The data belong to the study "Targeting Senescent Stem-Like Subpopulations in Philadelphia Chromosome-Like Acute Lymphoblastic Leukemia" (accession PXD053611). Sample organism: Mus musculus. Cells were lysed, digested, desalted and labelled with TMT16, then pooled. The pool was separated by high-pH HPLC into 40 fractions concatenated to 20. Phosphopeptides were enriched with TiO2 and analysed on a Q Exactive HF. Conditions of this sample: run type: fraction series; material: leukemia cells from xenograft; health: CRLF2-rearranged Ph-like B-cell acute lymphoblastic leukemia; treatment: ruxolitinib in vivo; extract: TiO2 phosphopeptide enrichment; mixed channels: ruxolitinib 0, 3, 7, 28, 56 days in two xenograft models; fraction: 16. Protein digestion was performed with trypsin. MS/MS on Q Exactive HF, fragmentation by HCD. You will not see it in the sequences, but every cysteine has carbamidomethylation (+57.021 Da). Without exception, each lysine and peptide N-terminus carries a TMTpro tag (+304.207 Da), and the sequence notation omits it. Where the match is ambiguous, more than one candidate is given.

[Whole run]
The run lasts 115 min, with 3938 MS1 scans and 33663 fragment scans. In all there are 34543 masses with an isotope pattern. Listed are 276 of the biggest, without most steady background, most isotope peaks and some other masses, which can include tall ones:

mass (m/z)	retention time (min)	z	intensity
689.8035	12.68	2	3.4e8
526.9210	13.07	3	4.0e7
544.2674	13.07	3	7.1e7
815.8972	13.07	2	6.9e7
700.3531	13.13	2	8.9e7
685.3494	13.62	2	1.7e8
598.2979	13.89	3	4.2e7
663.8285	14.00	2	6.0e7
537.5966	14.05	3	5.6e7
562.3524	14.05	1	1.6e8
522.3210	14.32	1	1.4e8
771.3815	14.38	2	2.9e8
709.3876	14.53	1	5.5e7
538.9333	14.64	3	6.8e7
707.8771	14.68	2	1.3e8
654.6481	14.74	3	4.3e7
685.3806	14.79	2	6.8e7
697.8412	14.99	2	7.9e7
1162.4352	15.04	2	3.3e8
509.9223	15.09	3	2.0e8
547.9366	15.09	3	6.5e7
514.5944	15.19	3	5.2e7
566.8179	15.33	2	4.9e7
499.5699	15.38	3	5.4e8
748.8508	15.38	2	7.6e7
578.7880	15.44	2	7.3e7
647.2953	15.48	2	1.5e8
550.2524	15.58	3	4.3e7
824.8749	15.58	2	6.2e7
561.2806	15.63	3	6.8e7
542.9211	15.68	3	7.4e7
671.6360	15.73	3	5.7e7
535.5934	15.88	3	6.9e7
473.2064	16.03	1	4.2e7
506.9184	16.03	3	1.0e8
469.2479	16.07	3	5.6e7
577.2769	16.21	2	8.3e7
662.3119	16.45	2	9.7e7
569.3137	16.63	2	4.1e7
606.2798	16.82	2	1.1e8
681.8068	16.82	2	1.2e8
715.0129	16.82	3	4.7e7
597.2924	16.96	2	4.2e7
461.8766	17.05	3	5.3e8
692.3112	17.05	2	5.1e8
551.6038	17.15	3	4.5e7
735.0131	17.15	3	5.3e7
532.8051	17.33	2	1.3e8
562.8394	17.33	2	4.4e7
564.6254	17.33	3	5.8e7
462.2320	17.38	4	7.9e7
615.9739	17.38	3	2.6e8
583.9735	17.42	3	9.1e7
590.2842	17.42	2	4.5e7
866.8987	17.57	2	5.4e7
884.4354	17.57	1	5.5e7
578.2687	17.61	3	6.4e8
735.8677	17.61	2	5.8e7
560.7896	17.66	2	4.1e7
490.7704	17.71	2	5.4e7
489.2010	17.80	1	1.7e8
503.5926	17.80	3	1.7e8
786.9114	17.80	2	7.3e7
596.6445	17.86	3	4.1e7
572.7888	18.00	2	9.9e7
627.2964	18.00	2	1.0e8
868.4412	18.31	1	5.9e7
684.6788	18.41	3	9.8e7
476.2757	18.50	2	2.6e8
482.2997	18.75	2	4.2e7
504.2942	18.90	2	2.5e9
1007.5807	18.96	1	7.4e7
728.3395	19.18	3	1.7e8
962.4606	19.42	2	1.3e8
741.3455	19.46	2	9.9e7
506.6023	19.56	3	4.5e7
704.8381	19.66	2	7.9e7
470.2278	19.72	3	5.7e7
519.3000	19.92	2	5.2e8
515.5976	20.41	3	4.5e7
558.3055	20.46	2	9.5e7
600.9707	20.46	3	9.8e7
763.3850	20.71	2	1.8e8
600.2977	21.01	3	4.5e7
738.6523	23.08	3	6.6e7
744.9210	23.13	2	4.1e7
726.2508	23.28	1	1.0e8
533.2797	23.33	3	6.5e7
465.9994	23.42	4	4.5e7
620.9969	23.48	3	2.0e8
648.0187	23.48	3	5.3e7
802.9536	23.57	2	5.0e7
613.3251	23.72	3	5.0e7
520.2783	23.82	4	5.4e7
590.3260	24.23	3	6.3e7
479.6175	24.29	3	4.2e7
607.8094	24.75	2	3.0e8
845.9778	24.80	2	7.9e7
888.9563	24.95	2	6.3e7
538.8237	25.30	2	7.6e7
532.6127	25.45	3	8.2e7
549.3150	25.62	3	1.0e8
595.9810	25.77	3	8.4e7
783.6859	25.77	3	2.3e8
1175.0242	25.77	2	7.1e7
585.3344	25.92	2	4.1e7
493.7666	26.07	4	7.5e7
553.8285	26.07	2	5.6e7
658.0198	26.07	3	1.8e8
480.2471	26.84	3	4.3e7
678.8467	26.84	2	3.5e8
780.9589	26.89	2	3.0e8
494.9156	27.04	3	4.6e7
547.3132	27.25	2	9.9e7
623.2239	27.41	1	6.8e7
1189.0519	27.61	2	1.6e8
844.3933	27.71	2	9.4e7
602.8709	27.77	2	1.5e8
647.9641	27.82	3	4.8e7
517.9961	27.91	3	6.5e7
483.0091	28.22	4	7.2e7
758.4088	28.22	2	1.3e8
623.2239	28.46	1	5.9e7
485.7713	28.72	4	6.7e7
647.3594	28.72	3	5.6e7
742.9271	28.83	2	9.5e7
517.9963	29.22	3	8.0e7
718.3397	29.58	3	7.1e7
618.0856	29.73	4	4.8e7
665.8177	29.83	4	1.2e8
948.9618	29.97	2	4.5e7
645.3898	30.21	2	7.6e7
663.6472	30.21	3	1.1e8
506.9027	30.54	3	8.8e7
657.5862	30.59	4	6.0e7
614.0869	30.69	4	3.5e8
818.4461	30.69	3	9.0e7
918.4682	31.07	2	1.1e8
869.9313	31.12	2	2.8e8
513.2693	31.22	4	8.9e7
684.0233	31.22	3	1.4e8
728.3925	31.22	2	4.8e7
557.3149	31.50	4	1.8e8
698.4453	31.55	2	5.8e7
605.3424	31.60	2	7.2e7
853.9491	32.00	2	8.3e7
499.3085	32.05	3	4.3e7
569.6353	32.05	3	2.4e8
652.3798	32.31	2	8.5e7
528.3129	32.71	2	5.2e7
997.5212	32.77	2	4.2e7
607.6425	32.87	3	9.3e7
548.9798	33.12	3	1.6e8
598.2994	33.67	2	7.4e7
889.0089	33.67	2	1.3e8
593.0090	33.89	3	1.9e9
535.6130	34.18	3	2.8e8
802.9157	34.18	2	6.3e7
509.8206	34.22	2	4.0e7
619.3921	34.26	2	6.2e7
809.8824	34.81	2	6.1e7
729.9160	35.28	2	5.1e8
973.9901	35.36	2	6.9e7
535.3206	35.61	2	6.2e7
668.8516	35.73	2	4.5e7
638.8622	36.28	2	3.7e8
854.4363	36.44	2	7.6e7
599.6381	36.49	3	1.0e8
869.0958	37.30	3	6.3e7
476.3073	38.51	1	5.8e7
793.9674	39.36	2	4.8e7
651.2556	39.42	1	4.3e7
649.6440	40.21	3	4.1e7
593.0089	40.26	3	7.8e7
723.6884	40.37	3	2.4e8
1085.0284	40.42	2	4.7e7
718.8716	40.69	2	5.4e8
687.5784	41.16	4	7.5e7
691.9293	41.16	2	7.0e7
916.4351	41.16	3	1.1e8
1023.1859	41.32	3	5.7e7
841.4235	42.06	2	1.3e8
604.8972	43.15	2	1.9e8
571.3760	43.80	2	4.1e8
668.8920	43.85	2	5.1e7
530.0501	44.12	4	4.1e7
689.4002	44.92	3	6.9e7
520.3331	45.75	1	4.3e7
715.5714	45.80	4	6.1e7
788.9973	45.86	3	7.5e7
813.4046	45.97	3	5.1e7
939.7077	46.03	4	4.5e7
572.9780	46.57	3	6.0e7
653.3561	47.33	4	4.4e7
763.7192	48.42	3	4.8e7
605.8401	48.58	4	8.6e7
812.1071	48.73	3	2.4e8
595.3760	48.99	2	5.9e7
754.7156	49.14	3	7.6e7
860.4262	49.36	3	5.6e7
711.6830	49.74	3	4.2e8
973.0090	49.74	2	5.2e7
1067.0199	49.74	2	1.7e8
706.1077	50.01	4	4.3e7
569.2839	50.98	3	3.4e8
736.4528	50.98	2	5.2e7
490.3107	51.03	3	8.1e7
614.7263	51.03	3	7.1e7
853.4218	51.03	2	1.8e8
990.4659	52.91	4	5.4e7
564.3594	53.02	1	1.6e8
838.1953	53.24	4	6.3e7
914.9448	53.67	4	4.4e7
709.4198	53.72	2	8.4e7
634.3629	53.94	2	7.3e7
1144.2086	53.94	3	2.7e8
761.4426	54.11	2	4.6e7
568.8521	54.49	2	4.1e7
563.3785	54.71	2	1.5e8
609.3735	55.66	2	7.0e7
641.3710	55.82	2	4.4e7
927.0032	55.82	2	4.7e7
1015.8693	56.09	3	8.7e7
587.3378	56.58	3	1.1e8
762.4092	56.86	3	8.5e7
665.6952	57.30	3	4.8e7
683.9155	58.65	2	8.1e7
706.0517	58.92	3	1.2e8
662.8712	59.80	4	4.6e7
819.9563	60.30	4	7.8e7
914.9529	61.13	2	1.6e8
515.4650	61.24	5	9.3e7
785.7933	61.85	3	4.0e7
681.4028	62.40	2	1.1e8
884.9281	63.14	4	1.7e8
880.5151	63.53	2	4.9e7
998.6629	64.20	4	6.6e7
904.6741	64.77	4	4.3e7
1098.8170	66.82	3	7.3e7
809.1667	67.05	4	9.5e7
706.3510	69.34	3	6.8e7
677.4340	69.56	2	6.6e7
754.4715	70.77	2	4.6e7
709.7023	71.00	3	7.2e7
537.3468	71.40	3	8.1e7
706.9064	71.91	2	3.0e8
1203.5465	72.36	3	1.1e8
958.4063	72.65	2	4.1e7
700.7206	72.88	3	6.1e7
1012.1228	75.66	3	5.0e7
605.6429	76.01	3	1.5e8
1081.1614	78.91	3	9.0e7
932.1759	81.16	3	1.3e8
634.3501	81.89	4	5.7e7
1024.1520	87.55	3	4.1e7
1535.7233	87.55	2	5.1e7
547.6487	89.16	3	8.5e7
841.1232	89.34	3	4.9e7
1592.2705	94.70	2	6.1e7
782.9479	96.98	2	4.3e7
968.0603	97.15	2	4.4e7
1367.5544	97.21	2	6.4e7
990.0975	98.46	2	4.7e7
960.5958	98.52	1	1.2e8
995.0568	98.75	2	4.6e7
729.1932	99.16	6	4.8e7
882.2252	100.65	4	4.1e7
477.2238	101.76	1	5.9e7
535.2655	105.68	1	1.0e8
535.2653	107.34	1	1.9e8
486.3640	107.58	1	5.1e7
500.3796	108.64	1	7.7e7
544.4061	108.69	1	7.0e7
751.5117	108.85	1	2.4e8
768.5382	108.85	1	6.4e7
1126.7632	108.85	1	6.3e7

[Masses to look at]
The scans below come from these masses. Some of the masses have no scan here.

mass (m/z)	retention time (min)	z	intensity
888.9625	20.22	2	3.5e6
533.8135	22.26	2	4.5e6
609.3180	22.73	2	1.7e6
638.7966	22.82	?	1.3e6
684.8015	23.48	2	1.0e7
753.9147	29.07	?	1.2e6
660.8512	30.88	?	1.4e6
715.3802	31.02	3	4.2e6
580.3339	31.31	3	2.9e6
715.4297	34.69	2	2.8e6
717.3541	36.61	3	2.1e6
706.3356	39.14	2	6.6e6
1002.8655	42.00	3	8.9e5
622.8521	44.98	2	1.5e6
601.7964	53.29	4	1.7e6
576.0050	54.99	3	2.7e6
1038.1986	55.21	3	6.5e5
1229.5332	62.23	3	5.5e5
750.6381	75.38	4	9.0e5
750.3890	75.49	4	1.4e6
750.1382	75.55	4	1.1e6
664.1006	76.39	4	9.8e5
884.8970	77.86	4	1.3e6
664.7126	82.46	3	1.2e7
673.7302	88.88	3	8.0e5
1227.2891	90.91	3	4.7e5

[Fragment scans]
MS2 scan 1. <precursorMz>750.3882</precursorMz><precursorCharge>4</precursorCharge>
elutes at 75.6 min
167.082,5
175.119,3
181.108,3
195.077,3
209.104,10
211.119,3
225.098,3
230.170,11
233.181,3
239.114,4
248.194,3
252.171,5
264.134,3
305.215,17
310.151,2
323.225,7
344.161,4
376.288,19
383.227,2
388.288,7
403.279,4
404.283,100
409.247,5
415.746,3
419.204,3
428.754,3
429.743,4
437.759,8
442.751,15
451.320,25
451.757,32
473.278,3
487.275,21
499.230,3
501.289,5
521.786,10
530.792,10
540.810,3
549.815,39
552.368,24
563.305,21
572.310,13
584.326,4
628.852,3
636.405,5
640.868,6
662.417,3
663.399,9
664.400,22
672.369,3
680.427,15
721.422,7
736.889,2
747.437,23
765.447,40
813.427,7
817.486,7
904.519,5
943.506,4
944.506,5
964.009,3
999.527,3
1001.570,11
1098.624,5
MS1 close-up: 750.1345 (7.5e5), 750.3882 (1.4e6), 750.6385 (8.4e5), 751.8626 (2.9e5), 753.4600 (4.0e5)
Marked peaks: 451.320 y1; 552.368 y2; 680.427 y3; 817.486 y4; 409.247 y4 2+; 904.519 y5; 1001.570 y6; 501.289 y6 2+; 1098.624 y7; 549.815 y7 2+; 404.283 b1; 664.400 b3; 765.447 b4; 451.757 b5 2+; 487.275 b6 2+; 530.792 b7 2+; 662.417 y3-H2O; 663.399 y3-NH3; 540.810 y7-H2O 2+; 584.326 y8-H3PO4 2+; 640.868 y9-H3PO4 2+; 813.427 y12-H3PO4 2+; 964.009 y15-H3PO4 2+; 999.527 y16-H3PO4 2+; 747.437 b4-H2O; 442.751 b5-H2O 2+; 521.786 b7-H2O 2+; 572.310 b8-H2O 2+; 628.852 b9-H2O 2+; 672.369 b10-H2O 2+; 736.889 b11-H2O 2+; 376.288 a1; 636.405 a3; 181.108 internal HA-CO; 209.104 internal HA; 211.119 internal TH-CO; 225.098 internal SH; 239.114 internal TH; 310.151 internal THA; 419.204 internal PPSH; 499.230 internal PYTH; 305.215 cleaved tag
Assignment: VPYTHASTLSEELS[+79.9663]PPSHQTK picked at isotope +1, probability 65%; or VPYTHAS[+79.9663]TLSEELSPPSHQTK picked at isotope +1, probability 15%; or VPYTHAST[+79.9663]LSEELSPPSHQTK picked at isotope +1, probability 15%

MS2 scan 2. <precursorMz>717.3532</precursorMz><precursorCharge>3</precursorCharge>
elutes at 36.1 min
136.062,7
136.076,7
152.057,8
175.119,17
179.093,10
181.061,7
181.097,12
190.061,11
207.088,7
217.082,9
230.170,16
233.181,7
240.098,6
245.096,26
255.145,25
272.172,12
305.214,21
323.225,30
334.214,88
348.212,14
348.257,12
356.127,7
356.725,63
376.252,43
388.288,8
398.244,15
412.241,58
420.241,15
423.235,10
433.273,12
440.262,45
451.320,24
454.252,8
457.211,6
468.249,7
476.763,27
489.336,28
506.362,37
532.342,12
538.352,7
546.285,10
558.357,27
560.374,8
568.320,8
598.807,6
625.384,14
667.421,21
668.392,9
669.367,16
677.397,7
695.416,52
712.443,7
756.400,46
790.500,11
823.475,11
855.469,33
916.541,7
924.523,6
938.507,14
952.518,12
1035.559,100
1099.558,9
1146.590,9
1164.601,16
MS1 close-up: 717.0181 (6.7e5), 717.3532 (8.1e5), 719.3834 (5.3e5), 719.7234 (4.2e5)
Marked peaks: no assignments
Assignment: unknown

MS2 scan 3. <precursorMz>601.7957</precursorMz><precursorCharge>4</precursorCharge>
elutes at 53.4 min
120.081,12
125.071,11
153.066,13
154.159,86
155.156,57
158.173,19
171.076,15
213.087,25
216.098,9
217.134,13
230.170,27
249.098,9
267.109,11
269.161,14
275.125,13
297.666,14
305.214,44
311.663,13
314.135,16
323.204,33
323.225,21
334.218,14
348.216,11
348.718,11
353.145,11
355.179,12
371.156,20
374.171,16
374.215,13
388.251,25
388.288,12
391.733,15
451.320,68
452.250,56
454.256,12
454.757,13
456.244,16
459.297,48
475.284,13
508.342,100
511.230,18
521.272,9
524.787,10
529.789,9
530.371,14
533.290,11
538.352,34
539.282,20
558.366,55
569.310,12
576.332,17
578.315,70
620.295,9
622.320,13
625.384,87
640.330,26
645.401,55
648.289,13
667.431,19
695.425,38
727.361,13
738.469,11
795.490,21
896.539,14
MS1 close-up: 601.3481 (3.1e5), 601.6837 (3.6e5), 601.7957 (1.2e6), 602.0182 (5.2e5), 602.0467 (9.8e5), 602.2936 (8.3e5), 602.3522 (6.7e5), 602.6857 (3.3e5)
Marked peaks: 451.320 y1; 508.342 y2; 645.401 y3; 323.204 y3 2+; 391.733 y4 2+; 529.789 y6 2+; 578.315 y7 2+; 452.250 b1; 539.282 b2; 640.330 b3; 727.361 b4; 569.310 y7-H2O 2+; 475.284 b2-CH4SO; 521.272 b2-H2O; 576.332 b3-CH4SO; 622.320 b3-H2O; 374.171 internal PFE; 511.230 internal PFEH; 648.289 internal PFEHH; 120.081 imm. F; 305.214 cleaved tag
Assignment: M[+15.9949]STSQNS[+79.9663]IPFEHHGK, probability 65%; or M[+15.9949]STS[+79.9663]QNSIPFEHHGK, probability 30%

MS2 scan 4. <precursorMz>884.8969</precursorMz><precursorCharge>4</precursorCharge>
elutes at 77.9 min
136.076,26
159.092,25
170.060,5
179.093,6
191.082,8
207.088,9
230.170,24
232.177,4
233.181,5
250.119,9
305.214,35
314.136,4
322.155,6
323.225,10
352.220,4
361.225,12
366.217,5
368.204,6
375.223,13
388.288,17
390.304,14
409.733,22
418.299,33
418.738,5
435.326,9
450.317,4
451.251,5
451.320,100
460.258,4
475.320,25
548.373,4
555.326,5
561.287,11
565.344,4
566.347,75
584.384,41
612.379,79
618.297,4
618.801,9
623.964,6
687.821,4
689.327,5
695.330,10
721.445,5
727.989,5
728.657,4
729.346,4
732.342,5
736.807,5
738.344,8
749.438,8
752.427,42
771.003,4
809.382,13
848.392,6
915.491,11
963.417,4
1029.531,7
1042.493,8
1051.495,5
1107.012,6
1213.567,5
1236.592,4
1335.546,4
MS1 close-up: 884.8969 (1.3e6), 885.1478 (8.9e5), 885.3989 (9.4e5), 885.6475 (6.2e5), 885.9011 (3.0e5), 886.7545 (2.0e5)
Marked peaks: 451.320 y1; 566.347 y2; 752.427 y3; 915.491 y4; 1029.531 y5; 418.299 b1; 475.320 b2; 612.379 b3; 749.438 b4; 375.223 b4 2+; 368.204 y3-NH3 2+; 366.217 b4-H2O 2+; 409.733 b5-H3PO4 2+; 460.258 b6-H3PO4 2+; 561.287 b8-H3PO4 2+; 1236.592 b9-H3PO4; 618.801 b9-H3PO4 2+; 390.304 a1; 584.384 a3; 721.445 a4; 136.076 imm. Y; 159.092 imm. W; 305.214 cleaved tag
Assignment: IGHHS[+79.9663]TSDDSS[+79.9663]AYRSVDEVNYWDK, probability 15%; or IGHHS[+79.9663]TSDDSSAYRS[+79.9663]VDEVNYWDK, probability 15%; or IGHHS[+79.9663]TSDDS[+79.9663]SAYRSVDEVNYWDK, probability 15%; or IGHHS[+79.9663]TSDDSSAY[+79.9663]RSVDEVNYWDK, probability 10%

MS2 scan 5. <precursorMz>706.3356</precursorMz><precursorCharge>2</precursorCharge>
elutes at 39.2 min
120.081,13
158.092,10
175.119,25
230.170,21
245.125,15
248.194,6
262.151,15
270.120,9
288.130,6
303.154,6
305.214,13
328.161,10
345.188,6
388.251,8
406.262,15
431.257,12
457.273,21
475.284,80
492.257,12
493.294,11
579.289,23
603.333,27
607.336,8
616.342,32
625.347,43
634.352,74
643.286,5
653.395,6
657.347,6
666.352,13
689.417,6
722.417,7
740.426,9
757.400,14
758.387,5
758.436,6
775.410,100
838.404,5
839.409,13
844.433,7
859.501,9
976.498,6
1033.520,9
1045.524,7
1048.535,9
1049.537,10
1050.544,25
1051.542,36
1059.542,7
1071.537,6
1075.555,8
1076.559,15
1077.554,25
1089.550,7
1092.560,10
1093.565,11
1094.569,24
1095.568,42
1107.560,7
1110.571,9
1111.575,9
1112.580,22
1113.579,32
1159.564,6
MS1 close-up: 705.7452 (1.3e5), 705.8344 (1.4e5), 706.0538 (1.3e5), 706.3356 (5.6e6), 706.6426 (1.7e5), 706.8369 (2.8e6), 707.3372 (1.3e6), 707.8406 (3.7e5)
Marked peaks: 175.119 y1; 262.151 y2; 643.286 y5; 839.409 y7; 406.262 b1; 158.092 y1-NH3; 245.125 y2-NH3; 345.188 y3-CH4SO; 492.257 y4-CH4SO; 270.120 y4-NH3 2+; 579.289 y5-CH4SO; 775.410 y7-CH4SO; 475.284 b2-H3PO4; 758.436 b5-H3PO4; 838.404 b5-H2O; 657.347 prec-H3PO4 2+; 120.081 imm. F; 305.214 cleaved tag
Assignment: TS[+79.9663]PVSFM[+15.9949]SR, probability 95%

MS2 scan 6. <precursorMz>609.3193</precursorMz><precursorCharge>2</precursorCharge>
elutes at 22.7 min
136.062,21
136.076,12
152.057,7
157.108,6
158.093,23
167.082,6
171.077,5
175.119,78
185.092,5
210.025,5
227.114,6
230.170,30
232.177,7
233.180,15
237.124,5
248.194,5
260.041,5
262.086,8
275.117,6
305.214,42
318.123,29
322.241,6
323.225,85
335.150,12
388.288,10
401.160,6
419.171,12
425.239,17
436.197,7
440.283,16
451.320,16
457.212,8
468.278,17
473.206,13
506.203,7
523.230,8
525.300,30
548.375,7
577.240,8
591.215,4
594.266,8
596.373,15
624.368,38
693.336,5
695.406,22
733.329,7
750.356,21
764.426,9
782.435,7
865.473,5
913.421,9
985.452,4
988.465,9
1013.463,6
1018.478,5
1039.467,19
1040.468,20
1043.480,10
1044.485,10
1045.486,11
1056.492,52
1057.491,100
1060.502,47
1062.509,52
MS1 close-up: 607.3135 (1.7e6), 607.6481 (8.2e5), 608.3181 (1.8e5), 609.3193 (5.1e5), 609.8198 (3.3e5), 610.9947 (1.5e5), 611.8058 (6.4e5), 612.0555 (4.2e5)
Marked peaks: 175.119 y1; 335.150 y2; 436.197 y3; 523.230 y4; 594.266 y5; 693.336 y6; 750.356 y7; 468.278 b1; 525.300 b2; 624.368 b3; 695.406 b4; 782.435 b5; 157.108 y1-H2O; 158.093 y1-NH3; 318.123 y2-NH3; 419.171 y3-NH3; 506.203 y4-NH3; 577.240 y5-NH3; 733.329 y7-NH3; 764.426 b5-H2O; 865.473 b6-H2O; 440.283 a1; 596.373 a3; 136.076 imm. Y; 305.214 cleaved tag
Assignment: YGVASTCR, probability 99%

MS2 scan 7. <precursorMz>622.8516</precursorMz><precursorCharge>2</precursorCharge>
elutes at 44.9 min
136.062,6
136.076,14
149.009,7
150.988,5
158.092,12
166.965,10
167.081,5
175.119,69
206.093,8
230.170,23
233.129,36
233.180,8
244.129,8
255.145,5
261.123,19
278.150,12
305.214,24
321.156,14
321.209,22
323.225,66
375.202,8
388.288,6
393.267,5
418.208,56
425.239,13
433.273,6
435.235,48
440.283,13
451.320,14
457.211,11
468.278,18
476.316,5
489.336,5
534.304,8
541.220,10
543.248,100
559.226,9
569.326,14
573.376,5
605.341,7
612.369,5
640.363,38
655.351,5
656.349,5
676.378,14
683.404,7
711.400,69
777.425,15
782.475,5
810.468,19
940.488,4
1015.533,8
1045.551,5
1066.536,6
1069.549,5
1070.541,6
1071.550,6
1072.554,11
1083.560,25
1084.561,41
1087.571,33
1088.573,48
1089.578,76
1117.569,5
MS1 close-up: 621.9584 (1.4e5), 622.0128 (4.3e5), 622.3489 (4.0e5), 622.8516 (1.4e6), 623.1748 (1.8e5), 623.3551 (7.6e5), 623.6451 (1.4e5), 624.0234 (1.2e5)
Marked peaks: 175.119 y1; 435.235 y3; 534.304 y4; 605.341 y5; 676.378 y6; 777.425 y7; 468.278 b1; 569.326 b2; 640.363 b3; 711.400 b4; 810.468 b5; 158.092 y1-NH3; 321.156 y2-NH3; 418.208 y3-NH3; 440.283 a1; 612.369 a3; 683.404 a4; 782.475 a5; 244.129 internal TAA; 136.076 imm. Y; 305.214 cleaved tag
Assignment: YTAAVPYR, probability 99%

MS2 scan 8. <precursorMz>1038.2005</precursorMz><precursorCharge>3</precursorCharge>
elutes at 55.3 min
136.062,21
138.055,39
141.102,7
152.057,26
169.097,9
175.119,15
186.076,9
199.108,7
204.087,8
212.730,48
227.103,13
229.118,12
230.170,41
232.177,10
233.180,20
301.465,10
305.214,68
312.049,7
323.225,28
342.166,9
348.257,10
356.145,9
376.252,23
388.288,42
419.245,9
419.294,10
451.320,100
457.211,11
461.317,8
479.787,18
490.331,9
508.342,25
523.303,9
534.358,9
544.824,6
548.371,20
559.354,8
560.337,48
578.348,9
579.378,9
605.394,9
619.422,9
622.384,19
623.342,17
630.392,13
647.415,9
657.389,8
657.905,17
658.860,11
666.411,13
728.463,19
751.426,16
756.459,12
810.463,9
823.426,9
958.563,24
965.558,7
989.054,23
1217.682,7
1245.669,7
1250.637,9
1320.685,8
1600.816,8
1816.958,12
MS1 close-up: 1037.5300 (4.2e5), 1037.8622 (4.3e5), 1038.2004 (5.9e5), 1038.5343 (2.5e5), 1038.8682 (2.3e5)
Marked peaks: 451.320 y1; 508.342 y2; 622.384 y3; 751.426 y4; 965.558 y6; 1320.685 y9; 461.317 b1; 647.415 b3; 958.563 b6; 479.787 b6 2+; 523.303 b7 2+; 1245.669 b9; 623.342 b9 2+; 658.860 b10 2+; 823.426 b14 2+; 490.331 y2-H2O; 630.392 b3-NH3; 619.422 a3; 1217.682 a9; 356.145 internal PEE; 305.214 cleaved tag
Assignment: RSVPVDSAEAQSGGM[+15.9949]PEETLENGK, probability 99%

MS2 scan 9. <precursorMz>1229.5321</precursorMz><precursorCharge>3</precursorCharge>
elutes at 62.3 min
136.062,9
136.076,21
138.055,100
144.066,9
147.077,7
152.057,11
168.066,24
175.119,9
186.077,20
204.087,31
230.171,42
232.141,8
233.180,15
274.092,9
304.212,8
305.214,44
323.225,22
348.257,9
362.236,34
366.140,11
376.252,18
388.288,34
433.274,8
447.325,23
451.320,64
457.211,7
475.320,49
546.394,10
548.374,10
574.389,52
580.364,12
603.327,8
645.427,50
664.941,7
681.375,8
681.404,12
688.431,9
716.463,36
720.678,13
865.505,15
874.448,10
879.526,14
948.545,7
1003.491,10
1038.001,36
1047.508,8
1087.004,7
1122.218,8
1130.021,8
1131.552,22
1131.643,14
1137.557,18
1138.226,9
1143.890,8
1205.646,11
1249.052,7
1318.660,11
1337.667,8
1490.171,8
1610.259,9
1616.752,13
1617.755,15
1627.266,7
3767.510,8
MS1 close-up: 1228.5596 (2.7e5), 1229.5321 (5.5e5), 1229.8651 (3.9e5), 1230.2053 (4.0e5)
Marked peaks: 451.320 y1; 580.364 y2; 865.505 y4; 1205.646 y8; 603.327 y8 2+; 681.375 y9 2+; 874.448 y12 2+; 1003.491 y14 2+; 362.236 b1; 475.320 b2; 574.389 b3; 645.427 b4; 716.463 b5; 879.526 b6; 1038.001 y15-H3PO4 2+; 948.545 b7-H3PO4; 447.325 a2; 546.394 a3; 136.076 imm. Y; 305.214 cleaved tag
Assignment: GLVAAYS[+79.9663]GES[+79.9663]DS[+79.9663]EEEQERGGPEREEK, probability 95%

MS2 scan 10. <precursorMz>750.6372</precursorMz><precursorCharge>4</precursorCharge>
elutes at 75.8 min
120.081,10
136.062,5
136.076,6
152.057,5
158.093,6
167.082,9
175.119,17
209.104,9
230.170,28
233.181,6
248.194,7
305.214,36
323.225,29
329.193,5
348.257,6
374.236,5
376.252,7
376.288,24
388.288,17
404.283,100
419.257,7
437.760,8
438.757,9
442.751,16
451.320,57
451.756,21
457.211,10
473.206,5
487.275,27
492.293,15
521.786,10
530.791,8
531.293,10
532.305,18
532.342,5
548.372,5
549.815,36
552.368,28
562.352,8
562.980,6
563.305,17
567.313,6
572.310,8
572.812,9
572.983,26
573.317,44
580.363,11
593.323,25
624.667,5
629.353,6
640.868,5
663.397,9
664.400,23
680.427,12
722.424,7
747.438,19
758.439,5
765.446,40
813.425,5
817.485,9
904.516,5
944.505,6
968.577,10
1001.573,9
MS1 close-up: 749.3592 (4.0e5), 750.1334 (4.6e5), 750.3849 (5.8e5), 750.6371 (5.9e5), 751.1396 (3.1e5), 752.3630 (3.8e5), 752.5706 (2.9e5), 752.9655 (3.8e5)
Marked peaks: 451.320 y1; 552.368 y2; 680.427 y3; 817.485 y4; 904.516 y5; 1001.573 y6; 549.815 y7 2+; 404.283 b1; 664.400 b3; 765.446 b4; 451.756 b5 2+; 487.275 b6 2+; 530.791 b7 2+; 663.397 y3-NH3; 640.868 y9-H3PO4 2+; 813.425 y12-H3PO4 2+; 747.438 b4-H2O; 442.751 b5-H2O 2+; 521.786 b7-H2O 2+; 572.310 b8-H2O 2+; 376.288 a1; 209.104 internal HA; 136.076 imm. Y; 305.214 cleaved tag; 531.293 b7 2+ M+1; 572.812 b8-H2O 2+ M+1; 573.317 b8-H2O 2+ M+2
Assignment: VPYTHASTLSEELS[+79.9663]PPSHQTK picked at isotope +2, probability 55%; or VPYTHAS[+79.9663]TLSEELSPPSHQTK picked at isotope +2, probability 25%; or VPYTHAST[+79.9663]LSEELSPPSHQTK picked at isotope +2, probability 10%; or VPYTHASTLS[+79.9663]EELSPPSHQTK picked at isotope +2, probability 10%

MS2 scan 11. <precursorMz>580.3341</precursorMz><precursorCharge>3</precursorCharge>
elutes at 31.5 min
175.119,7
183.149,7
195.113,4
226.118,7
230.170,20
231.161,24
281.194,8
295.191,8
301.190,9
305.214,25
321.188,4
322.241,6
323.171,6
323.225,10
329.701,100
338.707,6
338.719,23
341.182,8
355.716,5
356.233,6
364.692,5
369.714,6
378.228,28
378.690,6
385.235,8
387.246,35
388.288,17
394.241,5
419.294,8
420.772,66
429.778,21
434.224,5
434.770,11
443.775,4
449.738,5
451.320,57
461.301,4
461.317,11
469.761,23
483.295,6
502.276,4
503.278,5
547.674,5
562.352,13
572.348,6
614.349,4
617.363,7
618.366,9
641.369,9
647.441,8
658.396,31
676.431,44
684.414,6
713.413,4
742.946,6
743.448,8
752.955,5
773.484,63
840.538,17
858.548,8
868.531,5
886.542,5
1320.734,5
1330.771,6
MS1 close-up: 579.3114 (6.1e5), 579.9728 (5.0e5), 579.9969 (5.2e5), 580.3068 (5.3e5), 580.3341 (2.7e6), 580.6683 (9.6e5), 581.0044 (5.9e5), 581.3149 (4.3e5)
Marked peaks: no assignments
Assignment: none found

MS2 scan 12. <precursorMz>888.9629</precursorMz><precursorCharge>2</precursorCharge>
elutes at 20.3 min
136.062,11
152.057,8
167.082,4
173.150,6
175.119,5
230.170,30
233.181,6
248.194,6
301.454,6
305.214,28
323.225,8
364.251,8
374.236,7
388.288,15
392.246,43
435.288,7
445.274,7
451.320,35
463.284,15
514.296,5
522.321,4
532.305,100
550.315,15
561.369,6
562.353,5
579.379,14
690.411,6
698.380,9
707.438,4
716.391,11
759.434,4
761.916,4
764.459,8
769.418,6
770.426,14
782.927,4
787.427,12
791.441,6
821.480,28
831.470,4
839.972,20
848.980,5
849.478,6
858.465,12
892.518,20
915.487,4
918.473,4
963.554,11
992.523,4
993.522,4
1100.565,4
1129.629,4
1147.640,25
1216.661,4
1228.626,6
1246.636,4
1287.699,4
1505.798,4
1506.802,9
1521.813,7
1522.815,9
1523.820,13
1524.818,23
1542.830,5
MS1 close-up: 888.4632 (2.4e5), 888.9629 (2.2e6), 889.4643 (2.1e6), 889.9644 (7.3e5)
Marked peaks: 451.320 y1; 579.379 y2; 707.438 y3; 764.459 y4; 821.480 y5; 892.518 y6; 963.554 y7; 1147.640 y9; 392.246 b1; 463.284 b2; 561.369 y2-H2O; 562.353 y2-NH3; 690.411 y3-NH3; 1129.629 y9-H2O; 1216.661 y10-H3PO4; 1287.699 y11-H3PO4; 445.274 b2-H2O; 532.305 b3-H3PO4; 716.391 b5-H3PO4; 787.427 b6-H3PO4; 858.465 b7-H3PO4; 915.487 b8-H3PO4; 1100.565 b10-H3PO4; 1228.626 b11-H3PO4; 364.251 a1; 435.288 a2; 839.972 prec-H3PO4 2+; 305.214 cleaved tag
Assignment: SAS[+79.9663]PSAAGGQQK, probability 75%; or SASPS[+79.9663]AAGGQQK, probability 20%

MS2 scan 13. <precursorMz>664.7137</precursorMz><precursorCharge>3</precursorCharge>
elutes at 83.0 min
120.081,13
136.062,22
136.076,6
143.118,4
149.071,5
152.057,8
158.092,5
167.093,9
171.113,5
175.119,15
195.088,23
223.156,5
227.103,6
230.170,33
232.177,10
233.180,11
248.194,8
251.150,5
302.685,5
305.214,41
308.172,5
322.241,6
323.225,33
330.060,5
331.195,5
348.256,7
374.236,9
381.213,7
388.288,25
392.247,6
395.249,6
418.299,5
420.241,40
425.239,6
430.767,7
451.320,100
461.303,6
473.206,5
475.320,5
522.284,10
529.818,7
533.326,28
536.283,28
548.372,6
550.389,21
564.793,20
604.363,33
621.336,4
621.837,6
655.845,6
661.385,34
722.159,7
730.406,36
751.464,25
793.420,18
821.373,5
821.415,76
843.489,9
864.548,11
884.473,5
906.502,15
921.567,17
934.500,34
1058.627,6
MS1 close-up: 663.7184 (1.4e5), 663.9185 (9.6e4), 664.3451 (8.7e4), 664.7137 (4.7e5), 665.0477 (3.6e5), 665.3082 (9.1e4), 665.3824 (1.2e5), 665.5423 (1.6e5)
Marked peaks: 451.320 y1; 550.389 y2; 751.464 y4; 864.548 y5; 921.567 y6; 1058.627 y7; 529.818 y7 2+; 730.406 y11 2+; 420.241 b1; 533.326 b2; 604.363 b3; 661.385 b4; 821.415 b5; 934.500 b6; 536.283 b7 2+; 564.793 b8 2+; 621.336 b9 2+; 655.845 b10-H2O 2+; 392.247 a1; 793.420 a5; 906.502 a6; 143.118 internal GL-CO; 167.093 internal HG-CO; 171.113 internal GL; 195.088 internal HG; 223.156 internal IH-CO; 251.150 internal IH; 308.172 internal IHG; 305.214 cleaved tag; 621.837 b9 2+ M+1
Assignment: DLAGCIHGLSNVK, probability 99%

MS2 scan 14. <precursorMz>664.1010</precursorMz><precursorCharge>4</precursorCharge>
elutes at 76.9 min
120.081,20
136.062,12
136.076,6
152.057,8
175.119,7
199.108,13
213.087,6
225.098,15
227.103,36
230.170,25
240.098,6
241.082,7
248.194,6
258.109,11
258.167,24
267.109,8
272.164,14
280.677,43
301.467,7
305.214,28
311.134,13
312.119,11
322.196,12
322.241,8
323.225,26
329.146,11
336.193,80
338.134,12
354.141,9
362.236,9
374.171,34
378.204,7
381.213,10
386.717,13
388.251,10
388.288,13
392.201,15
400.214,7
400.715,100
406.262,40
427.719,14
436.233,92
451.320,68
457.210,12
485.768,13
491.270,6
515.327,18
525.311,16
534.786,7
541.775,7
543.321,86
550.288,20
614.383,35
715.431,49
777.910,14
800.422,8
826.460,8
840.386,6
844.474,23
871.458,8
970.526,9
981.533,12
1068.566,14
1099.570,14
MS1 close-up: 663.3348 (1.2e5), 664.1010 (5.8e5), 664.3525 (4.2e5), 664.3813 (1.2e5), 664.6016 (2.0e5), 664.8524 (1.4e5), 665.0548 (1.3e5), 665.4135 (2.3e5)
Marked peaks: 451.320 y1; 614.383 y2; 715.431 y3; 844.474 y4; 981.533 y5; 491.270 y5 2+; 1068.566 y6; 534.786 y6 2+; 777.910 y10 2+; 406.262 b1; 543.321 b2; 272.164 b2 2+; 336.193 b3 2+; 800.422 b4; 400.715 b4 2+; 871.458 b5; 436.233 b5 2+; 970.526 b6; 485.768 b6 2+; 1099.570 b7; 550.288 b7 2+; 826.460 y4-H2O; 525.311 b2-H2O; 392.201 b4-NH3 2+; 427.719 b5-NH3 2+; 541.775 b7-NH3 2+; 515.327 a2; 199.108 internal EP-CO; 225.098 internal SH; 227.103 internal EP; 240.098 internal QE-H2O; 258.109 internal QE; 267.109 internal HE; 311.134 internal QEA-H2O; 329.146 internal QEA; 354.141 internal SHE; 374.171 internal PEF; 120.081 imm. F; 136.076 imm. Y; 305.214 cleaved tag
Assignment: THQEAVEPEFISHETYK, probability 99%

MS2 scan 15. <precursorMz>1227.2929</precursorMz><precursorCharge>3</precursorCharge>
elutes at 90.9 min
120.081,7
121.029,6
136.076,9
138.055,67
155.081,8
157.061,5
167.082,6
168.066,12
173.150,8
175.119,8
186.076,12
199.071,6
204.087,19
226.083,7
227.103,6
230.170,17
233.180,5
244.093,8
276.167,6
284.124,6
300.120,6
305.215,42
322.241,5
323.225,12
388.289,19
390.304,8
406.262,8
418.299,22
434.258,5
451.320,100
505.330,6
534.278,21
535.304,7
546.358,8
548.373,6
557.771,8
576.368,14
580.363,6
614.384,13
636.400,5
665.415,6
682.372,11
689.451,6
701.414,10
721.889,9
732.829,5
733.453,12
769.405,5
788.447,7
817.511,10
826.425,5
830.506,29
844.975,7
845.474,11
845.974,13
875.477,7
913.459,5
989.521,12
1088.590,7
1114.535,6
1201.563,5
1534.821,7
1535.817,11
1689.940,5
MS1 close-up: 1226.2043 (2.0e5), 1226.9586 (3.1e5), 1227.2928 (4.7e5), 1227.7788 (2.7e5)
Marked peaks: 451.320 y1; 614.384 y2; 701.414 y3; 788.447 y4; 875.477 y5; 989.521 y6; 1088.590 y7; 406.262 b1; 535.304 b2; 682.372 b3; 769.405 b4; 826.425 b5; 913.459 b6; 1114.535 b8; 1201.563 b9; 120.081 imm. F; 136.076 imm. Y; 305.215 cleaved tag
Assignment: TEFSGSNSSSETVLSSSAQDITAVNSSSYK picked at isotope +1, probability 85%

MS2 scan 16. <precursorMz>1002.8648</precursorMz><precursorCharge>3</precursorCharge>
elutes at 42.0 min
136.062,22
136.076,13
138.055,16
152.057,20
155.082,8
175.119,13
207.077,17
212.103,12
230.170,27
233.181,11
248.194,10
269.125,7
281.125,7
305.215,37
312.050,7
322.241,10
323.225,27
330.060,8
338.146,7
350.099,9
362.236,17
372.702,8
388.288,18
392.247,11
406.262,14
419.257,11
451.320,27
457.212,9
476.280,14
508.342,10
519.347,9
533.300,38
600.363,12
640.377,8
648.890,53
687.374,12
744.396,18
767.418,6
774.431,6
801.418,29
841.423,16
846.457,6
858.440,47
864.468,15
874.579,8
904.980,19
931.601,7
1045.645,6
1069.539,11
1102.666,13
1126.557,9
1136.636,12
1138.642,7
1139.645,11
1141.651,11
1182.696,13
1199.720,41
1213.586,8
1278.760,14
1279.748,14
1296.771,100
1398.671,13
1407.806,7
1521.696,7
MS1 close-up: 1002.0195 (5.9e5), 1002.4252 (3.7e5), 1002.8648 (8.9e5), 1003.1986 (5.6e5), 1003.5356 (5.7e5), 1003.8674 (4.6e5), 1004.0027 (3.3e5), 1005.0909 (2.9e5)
Marked peaks: 451.320 y1; 874.579 y5; 931.601 y6; 1045.645 y8; 1102.666 y9; 1199.720 y10; 600.363 y10 2+; 1296.771 y11; 648.890 y11 2+; 362.236 b1; 419.257 b2; 476.280 b3; 687.374 b6; 744.396 b7; 801.418 b8; 1069.539 b12; 1126.557 b13; 1398.671 b17; 1182.696 y10-NH3; 1279.748 y11-NH3; 640.377 y11-NH3 2+; 1407.806 y12-NH3; 155.082 internal GP; 212.103 internal GGP; 269.125 internal GGPG; 305.215 cleaved tag
Assignment: GGGPGGGGPGGGGASGGPSQPPGGGGPGIRK, probability 95%

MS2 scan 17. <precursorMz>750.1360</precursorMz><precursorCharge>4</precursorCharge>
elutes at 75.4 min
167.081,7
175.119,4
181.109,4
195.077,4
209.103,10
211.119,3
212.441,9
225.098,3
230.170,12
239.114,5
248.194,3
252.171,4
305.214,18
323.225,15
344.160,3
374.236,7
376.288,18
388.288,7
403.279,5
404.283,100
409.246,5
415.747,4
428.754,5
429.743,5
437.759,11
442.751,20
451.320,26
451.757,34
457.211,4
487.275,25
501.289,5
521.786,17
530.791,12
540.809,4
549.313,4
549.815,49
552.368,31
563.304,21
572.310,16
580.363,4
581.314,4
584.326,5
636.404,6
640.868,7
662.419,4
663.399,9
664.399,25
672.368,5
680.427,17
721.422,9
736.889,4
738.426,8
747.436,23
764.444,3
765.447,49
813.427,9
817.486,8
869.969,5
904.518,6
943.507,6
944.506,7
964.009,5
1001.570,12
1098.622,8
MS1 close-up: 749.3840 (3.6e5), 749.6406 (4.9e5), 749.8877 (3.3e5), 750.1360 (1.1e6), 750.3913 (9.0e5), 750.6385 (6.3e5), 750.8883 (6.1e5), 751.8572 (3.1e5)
Marked peaks: 451.320 y1; 552.368 y2; 680.427 y3; 817.486 y4; 409.246 y4 2+; 904.518 y5; 1001.570 y6; 501.289 y6 2+; 1098.622 y7; 549.815 y7 2+; 404.283 b1; 664.399 b3; 765.447 b4; 451.757 b5 2+; 487.275 b6 2+; 530.791 b7 2+; 581.314 b8 2+; 662.419 y3-H2O; 663.399 y3-NH3; 540.809 y7-H2O 2+; 584.326 y8-H3PO4 2+; 640.868 y9-H3PO4 2+; 813.427 y12-H3PO4 2+; 869.969 y13-H3PO4 2+; 964.009 y15-H3PO4 2+; 747.436 b4-H2O; 442.751 b5-H2O 2+; 521.786 b7-H2O 2+; 572.310 b8-H2O 2+; 672.368 b10-H2O 2+; 736.889 b11-H2O 2+; 376.288 a1; 636.404 a3; 181.109 internal HA-CO; 209.103 internal HA; 211.119 internal TH-CO; 225.098 internal SH; 239.114 internal TH; 305.214 cleaved tag
Assignment: VPYTHASTLSEELS[+79.9663]PPSHQTK, probability 90%; or VPYTHASTLS[+79.9663]EELSPPSHQTK, probability 5%

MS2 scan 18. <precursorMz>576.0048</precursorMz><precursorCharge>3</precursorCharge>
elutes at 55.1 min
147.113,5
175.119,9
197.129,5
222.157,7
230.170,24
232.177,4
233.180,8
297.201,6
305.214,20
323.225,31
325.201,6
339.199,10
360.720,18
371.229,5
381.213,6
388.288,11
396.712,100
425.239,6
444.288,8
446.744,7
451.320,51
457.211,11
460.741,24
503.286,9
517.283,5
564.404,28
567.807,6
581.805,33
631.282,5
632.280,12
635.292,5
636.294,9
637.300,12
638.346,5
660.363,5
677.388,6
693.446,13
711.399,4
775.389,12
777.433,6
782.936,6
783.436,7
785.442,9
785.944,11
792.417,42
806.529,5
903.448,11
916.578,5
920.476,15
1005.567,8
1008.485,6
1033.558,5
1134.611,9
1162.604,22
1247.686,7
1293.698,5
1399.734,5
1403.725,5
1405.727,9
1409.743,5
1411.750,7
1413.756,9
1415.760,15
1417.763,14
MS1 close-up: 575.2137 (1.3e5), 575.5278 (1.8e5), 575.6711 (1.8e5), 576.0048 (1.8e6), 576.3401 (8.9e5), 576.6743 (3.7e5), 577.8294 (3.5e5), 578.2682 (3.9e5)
Marked peaks: 451.320 y1; 564.404 y2; 693.446 y3; 806.529 y4; 677.388 b3; 339.199 b3 2+; 792.417 b4; 396.712 b4 2+; 920.476 b5; 460.741 b5 2+; 1033.558 b6; 517.283 b6 2+; 1162.604 b7; 581.805 b7 2+; 638.346 b8 2+; 916.578 y5-H2O; 1247.686 y8-H2O; 660.363 b3-NH3; 775.389 b4-NH3; 903.448 b5-NH3; 1005.567 a6; 1134.611 a7; 305.214 cleaved tag
Assignment: RSEDQIELK, probability 99%

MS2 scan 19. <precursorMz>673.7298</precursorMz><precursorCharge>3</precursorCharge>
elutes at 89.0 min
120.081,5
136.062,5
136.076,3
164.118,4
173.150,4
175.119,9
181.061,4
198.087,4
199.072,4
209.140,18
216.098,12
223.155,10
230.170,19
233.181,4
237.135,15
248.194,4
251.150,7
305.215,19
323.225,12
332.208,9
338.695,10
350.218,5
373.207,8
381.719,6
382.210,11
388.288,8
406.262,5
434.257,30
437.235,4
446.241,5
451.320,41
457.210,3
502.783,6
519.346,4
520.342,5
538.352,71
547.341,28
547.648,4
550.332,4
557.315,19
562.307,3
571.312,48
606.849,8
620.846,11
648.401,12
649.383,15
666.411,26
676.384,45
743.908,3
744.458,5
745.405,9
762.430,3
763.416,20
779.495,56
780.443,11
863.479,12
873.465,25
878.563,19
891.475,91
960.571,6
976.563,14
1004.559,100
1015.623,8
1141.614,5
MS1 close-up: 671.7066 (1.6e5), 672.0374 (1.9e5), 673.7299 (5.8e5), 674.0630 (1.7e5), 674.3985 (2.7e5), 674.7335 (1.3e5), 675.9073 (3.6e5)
Marked peaks: 451.320 y1; 538.352 y2; 666.411 y3; 779.495 y4; 878.563 y5; 1015.623 y6; 434.257 b1; 547.341 b2; 676.384 b3; 763.416 b4; 891.475 b5; 1004.559 b6; 1141.614 b7; 571.312 b7 2+; 620.846 b8 2+; 520.342 y2-H2O; 648.401 y3-H2O; 649.383 y3-NH3; 745.405 b4-H2O; 873.465 b5-H2O; 562.307 b7-H2O 2+; 406.262 a1; 519.346 a2; 863.479 a5; 976.563 a6; 198.087 internal SQ-H2O; 209.140 internal HV-CO; 216.098 internal SQ; 223.155 internal LH-CO; 237.135 internal HV; 251.150 internal LH; 350.218 internal LHV; 305.215 cleaved tag
Assignment: ELESQLHVLQSK, probability 99%

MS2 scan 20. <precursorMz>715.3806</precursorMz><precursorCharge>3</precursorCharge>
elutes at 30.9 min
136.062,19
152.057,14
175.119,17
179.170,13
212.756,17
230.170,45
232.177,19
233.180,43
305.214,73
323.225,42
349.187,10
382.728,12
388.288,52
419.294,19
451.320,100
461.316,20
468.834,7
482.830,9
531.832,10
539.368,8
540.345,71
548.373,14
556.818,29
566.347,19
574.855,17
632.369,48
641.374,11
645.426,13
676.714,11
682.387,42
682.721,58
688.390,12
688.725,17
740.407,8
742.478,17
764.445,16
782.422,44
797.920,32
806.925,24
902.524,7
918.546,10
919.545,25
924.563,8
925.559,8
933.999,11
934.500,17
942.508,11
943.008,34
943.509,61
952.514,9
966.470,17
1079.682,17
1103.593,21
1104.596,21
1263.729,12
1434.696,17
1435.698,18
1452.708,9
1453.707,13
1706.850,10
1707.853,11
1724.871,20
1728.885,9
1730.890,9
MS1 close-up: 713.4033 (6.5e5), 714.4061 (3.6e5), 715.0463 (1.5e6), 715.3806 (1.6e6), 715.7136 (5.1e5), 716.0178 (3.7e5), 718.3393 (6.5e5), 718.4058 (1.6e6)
Marked peaks: 451.320 y1; 566.347 y2; 782.422 y4; 461.316 b1; 482.830 b3 2+; 1079.682 b4; 540.345 b4 2+; 966.470 y6-H3PO4; 531.832 b4-NH3 2+; 574.855 b5-H3PO4 2+; 1263.729 b6-H3PO4; 632.369 b6-H3PO4 2+; 740.407 b8-H3PO4 2+; 797.920 b9-H3PO4 2+; 682.387 prec-H3PO4 3+; 305.214 cleaved tag; 682.721 prec-H3PO4 3+ M+1
Assignment: RKADS[+79.9663]DSEDK picked at isotope +1, probability 90%

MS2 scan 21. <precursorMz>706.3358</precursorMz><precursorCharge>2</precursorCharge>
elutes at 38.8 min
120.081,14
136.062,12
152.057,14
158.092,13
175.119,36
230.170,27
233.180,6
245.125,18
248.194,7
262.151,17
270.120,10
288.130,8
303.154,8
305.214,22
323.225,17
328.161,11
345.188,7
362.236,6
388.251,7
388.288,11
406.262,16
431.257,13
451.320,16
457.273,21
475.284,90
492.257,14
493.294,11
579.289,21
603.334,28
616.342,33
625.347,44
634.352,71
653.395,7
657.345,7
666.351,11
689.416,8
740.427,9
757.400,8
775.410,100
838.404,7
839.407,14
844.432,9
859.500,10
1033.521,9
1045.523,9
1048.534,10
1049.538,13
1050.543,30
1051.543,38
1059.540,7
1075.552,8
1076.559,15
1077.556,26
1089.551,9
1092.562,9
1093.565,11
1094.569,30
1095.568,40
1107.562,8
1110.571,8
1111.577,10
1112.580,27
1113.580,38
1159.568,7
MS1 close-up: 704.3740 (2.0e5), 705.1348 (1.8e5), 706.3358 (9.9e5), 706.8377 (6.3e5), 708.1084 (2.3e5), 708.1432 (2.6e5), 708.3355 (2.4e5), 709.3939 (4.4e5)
The same precursor as scan 5 and at about the same time. The peaks in common include scan 5's b1, y1, y2 and y7.
Marked peaks: 175.119 y1; 262.151 y2; 839.407 y7; 406.262 b1; 158.092 y1-NH3; 245.125 y2-NH3; 345.188 y3-CH4SO; 492.257 y4-CH4SO; 270.120 y4-NH3 2+; 579.289 y5-CH4SO; 775.410 y7-CH4SO; 475.284 b2-H3PO4; 838.404 b5-H2O; 657.345 prec-H3PO4 2+; 120.081 imm. F; 305.214 cleaved tag
Assignment: TS[+79.9663]PVSFM[+15.9949]SR, probability 80%; or TSPVS[+79.9663]FM[+15.9949]SR, probability 15%

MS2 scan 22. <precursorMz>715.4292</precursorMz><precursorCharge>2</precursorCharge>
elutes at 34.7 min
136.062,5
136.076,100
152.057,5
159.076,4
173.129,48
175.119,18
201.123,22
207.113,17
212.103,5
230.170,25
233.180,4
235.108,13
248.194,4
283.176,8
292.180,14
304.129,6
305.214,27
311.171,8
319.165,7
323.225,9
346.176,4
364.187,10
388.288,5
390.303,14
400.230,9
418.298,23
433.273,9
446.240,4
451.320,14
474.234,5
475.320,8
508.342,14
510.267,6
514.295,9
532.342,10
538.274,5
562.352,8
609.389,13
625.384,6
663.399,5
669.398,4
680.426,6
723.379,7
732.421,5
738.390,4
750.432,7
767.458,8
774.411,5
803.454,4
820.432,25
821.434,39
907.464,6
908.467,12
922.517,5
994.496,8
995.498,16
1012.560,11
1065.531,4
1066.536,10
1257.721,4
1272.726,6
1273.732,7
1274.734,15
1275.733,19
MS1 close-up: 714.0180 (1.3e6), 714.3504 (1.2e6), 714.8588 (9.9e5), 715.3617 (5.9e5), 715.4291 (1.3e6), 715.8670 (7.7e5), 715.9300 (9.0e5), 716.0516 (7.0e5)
Marked peaks: 451.320 y1; 508.342 y2; 609.389 y3; 680.426 y4; 767.458 y5; 1012.560 y8; 418.298 b1; 475.320 b2; 562.352 b3; 663.399 b4; 750.432 b5; 922.517 b7; 732.421 b5-H2O; 803.454 b6-H2O; 390.303 a1; 305.214 cleaved tag
Assignment: LGSTSATGK, probability 99%

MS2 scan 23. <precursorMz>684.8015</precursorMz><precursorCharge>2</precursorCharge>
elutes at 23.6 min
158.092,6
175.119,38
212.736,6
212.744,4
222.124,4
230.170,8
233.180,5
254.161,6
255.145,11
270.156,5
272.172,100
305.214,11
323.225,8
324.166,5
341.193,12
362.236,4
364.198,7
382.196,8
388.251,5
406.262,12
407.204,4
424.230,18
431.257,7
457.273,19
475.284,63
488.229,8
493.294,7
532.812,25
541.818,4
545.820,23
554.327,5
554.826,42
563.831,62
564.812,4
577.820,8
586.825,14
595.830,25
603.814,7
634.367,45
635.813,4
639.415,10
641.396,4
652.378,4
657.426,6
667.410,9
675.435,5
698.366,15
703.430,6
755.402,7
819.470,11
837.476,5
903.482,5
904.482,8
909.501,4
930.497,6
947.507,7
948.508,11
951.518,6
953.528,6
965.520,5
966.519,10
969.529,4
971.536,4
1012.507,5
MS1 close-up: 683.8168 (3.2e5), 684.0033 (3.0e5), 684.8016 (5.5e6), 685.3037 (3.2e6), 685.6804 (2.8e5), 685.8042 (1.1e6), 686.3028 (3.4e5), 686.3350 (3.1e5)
Marked peaks: 175.119 y1; 272.172 y2; 406.262 b1; 158.092 y1-NH3; 254.161 y2-H2O; 255.145 y2-NH3; 341.193 y3-H3PO4; 488.229 y4-H3PO4; 698.366 y6-H3PO4; 475.284 b2-H3PO4; 635.813 prec-H3PO4 2+; 305.214 cleaved tag
Assignment: TS[+79.9663]PIM[+15.9949]S[+79.9663]PR, probability 99%

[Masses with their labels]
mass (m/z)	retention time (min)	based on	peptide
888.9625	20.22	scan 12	SAS[+79.9663]PSAAGGQQK (site uncertain)
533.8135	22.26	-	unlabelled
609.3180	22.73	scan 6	YGVASTCR
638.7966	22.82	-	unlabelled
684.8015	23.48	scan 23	TS[+79.9663]PIM[+15.9949]S[+79.9663]PR
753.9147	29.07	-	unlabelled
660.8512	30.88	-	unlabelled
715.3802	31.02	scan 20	RKADS[+79.9663]DSEDK picked at isotope +1
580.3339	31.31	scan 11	unlabelled
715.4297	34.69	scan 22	LGSTSATGK
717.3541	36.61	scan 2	unlabelled
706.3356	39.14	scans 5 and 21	TS[+79.9663]PVSFM[+15.9949]SR
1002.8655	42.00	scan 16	GGGPGGGGPGGGGASGGPSQPPGGGGPGIRK
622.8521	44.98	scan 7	YTAAVPYR
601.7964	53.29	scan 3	M[+15.9949]STSQNS[+79.9663]IPFEHHGK (site uncertain)
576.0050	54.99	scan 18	RSEDQIELK
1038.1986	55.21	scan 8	RSVPVDSAEAQSGGM[+15.9949]PEETLENGK
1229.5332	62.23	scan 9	GLVAAYS[+79.9663]GES[+79.9663]DS[+79.9663]EEEQERGGPEREEK
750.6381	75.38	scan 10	VPYTHASTLSEELS[+79.9663]PPSHQTK picked at isotope +2 (site uncertain)
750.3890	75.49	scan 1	VPYTHASTLSEELS[+79.9663]PPSHQTK picked at isotope +1 (site uncertain)
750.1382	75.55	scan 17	VPYTHASTLSEELS[+79.9663]PPSHQTK (site uncertain)
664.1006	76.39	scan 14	THQEAVEPEFISHETYK
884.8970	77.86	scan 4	IGHHS[+79.9663]TSDDSS[+79.9663]AYRSVDEVNYWDK (only a guess)
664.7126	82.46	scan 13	DLAGCIHGLSNVK
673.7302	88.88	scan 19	ELESQLHVLQSK
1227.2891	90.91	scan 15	TEFSGSNSSSETVLSSSAQDITAVNSSSYK picked at isotope +1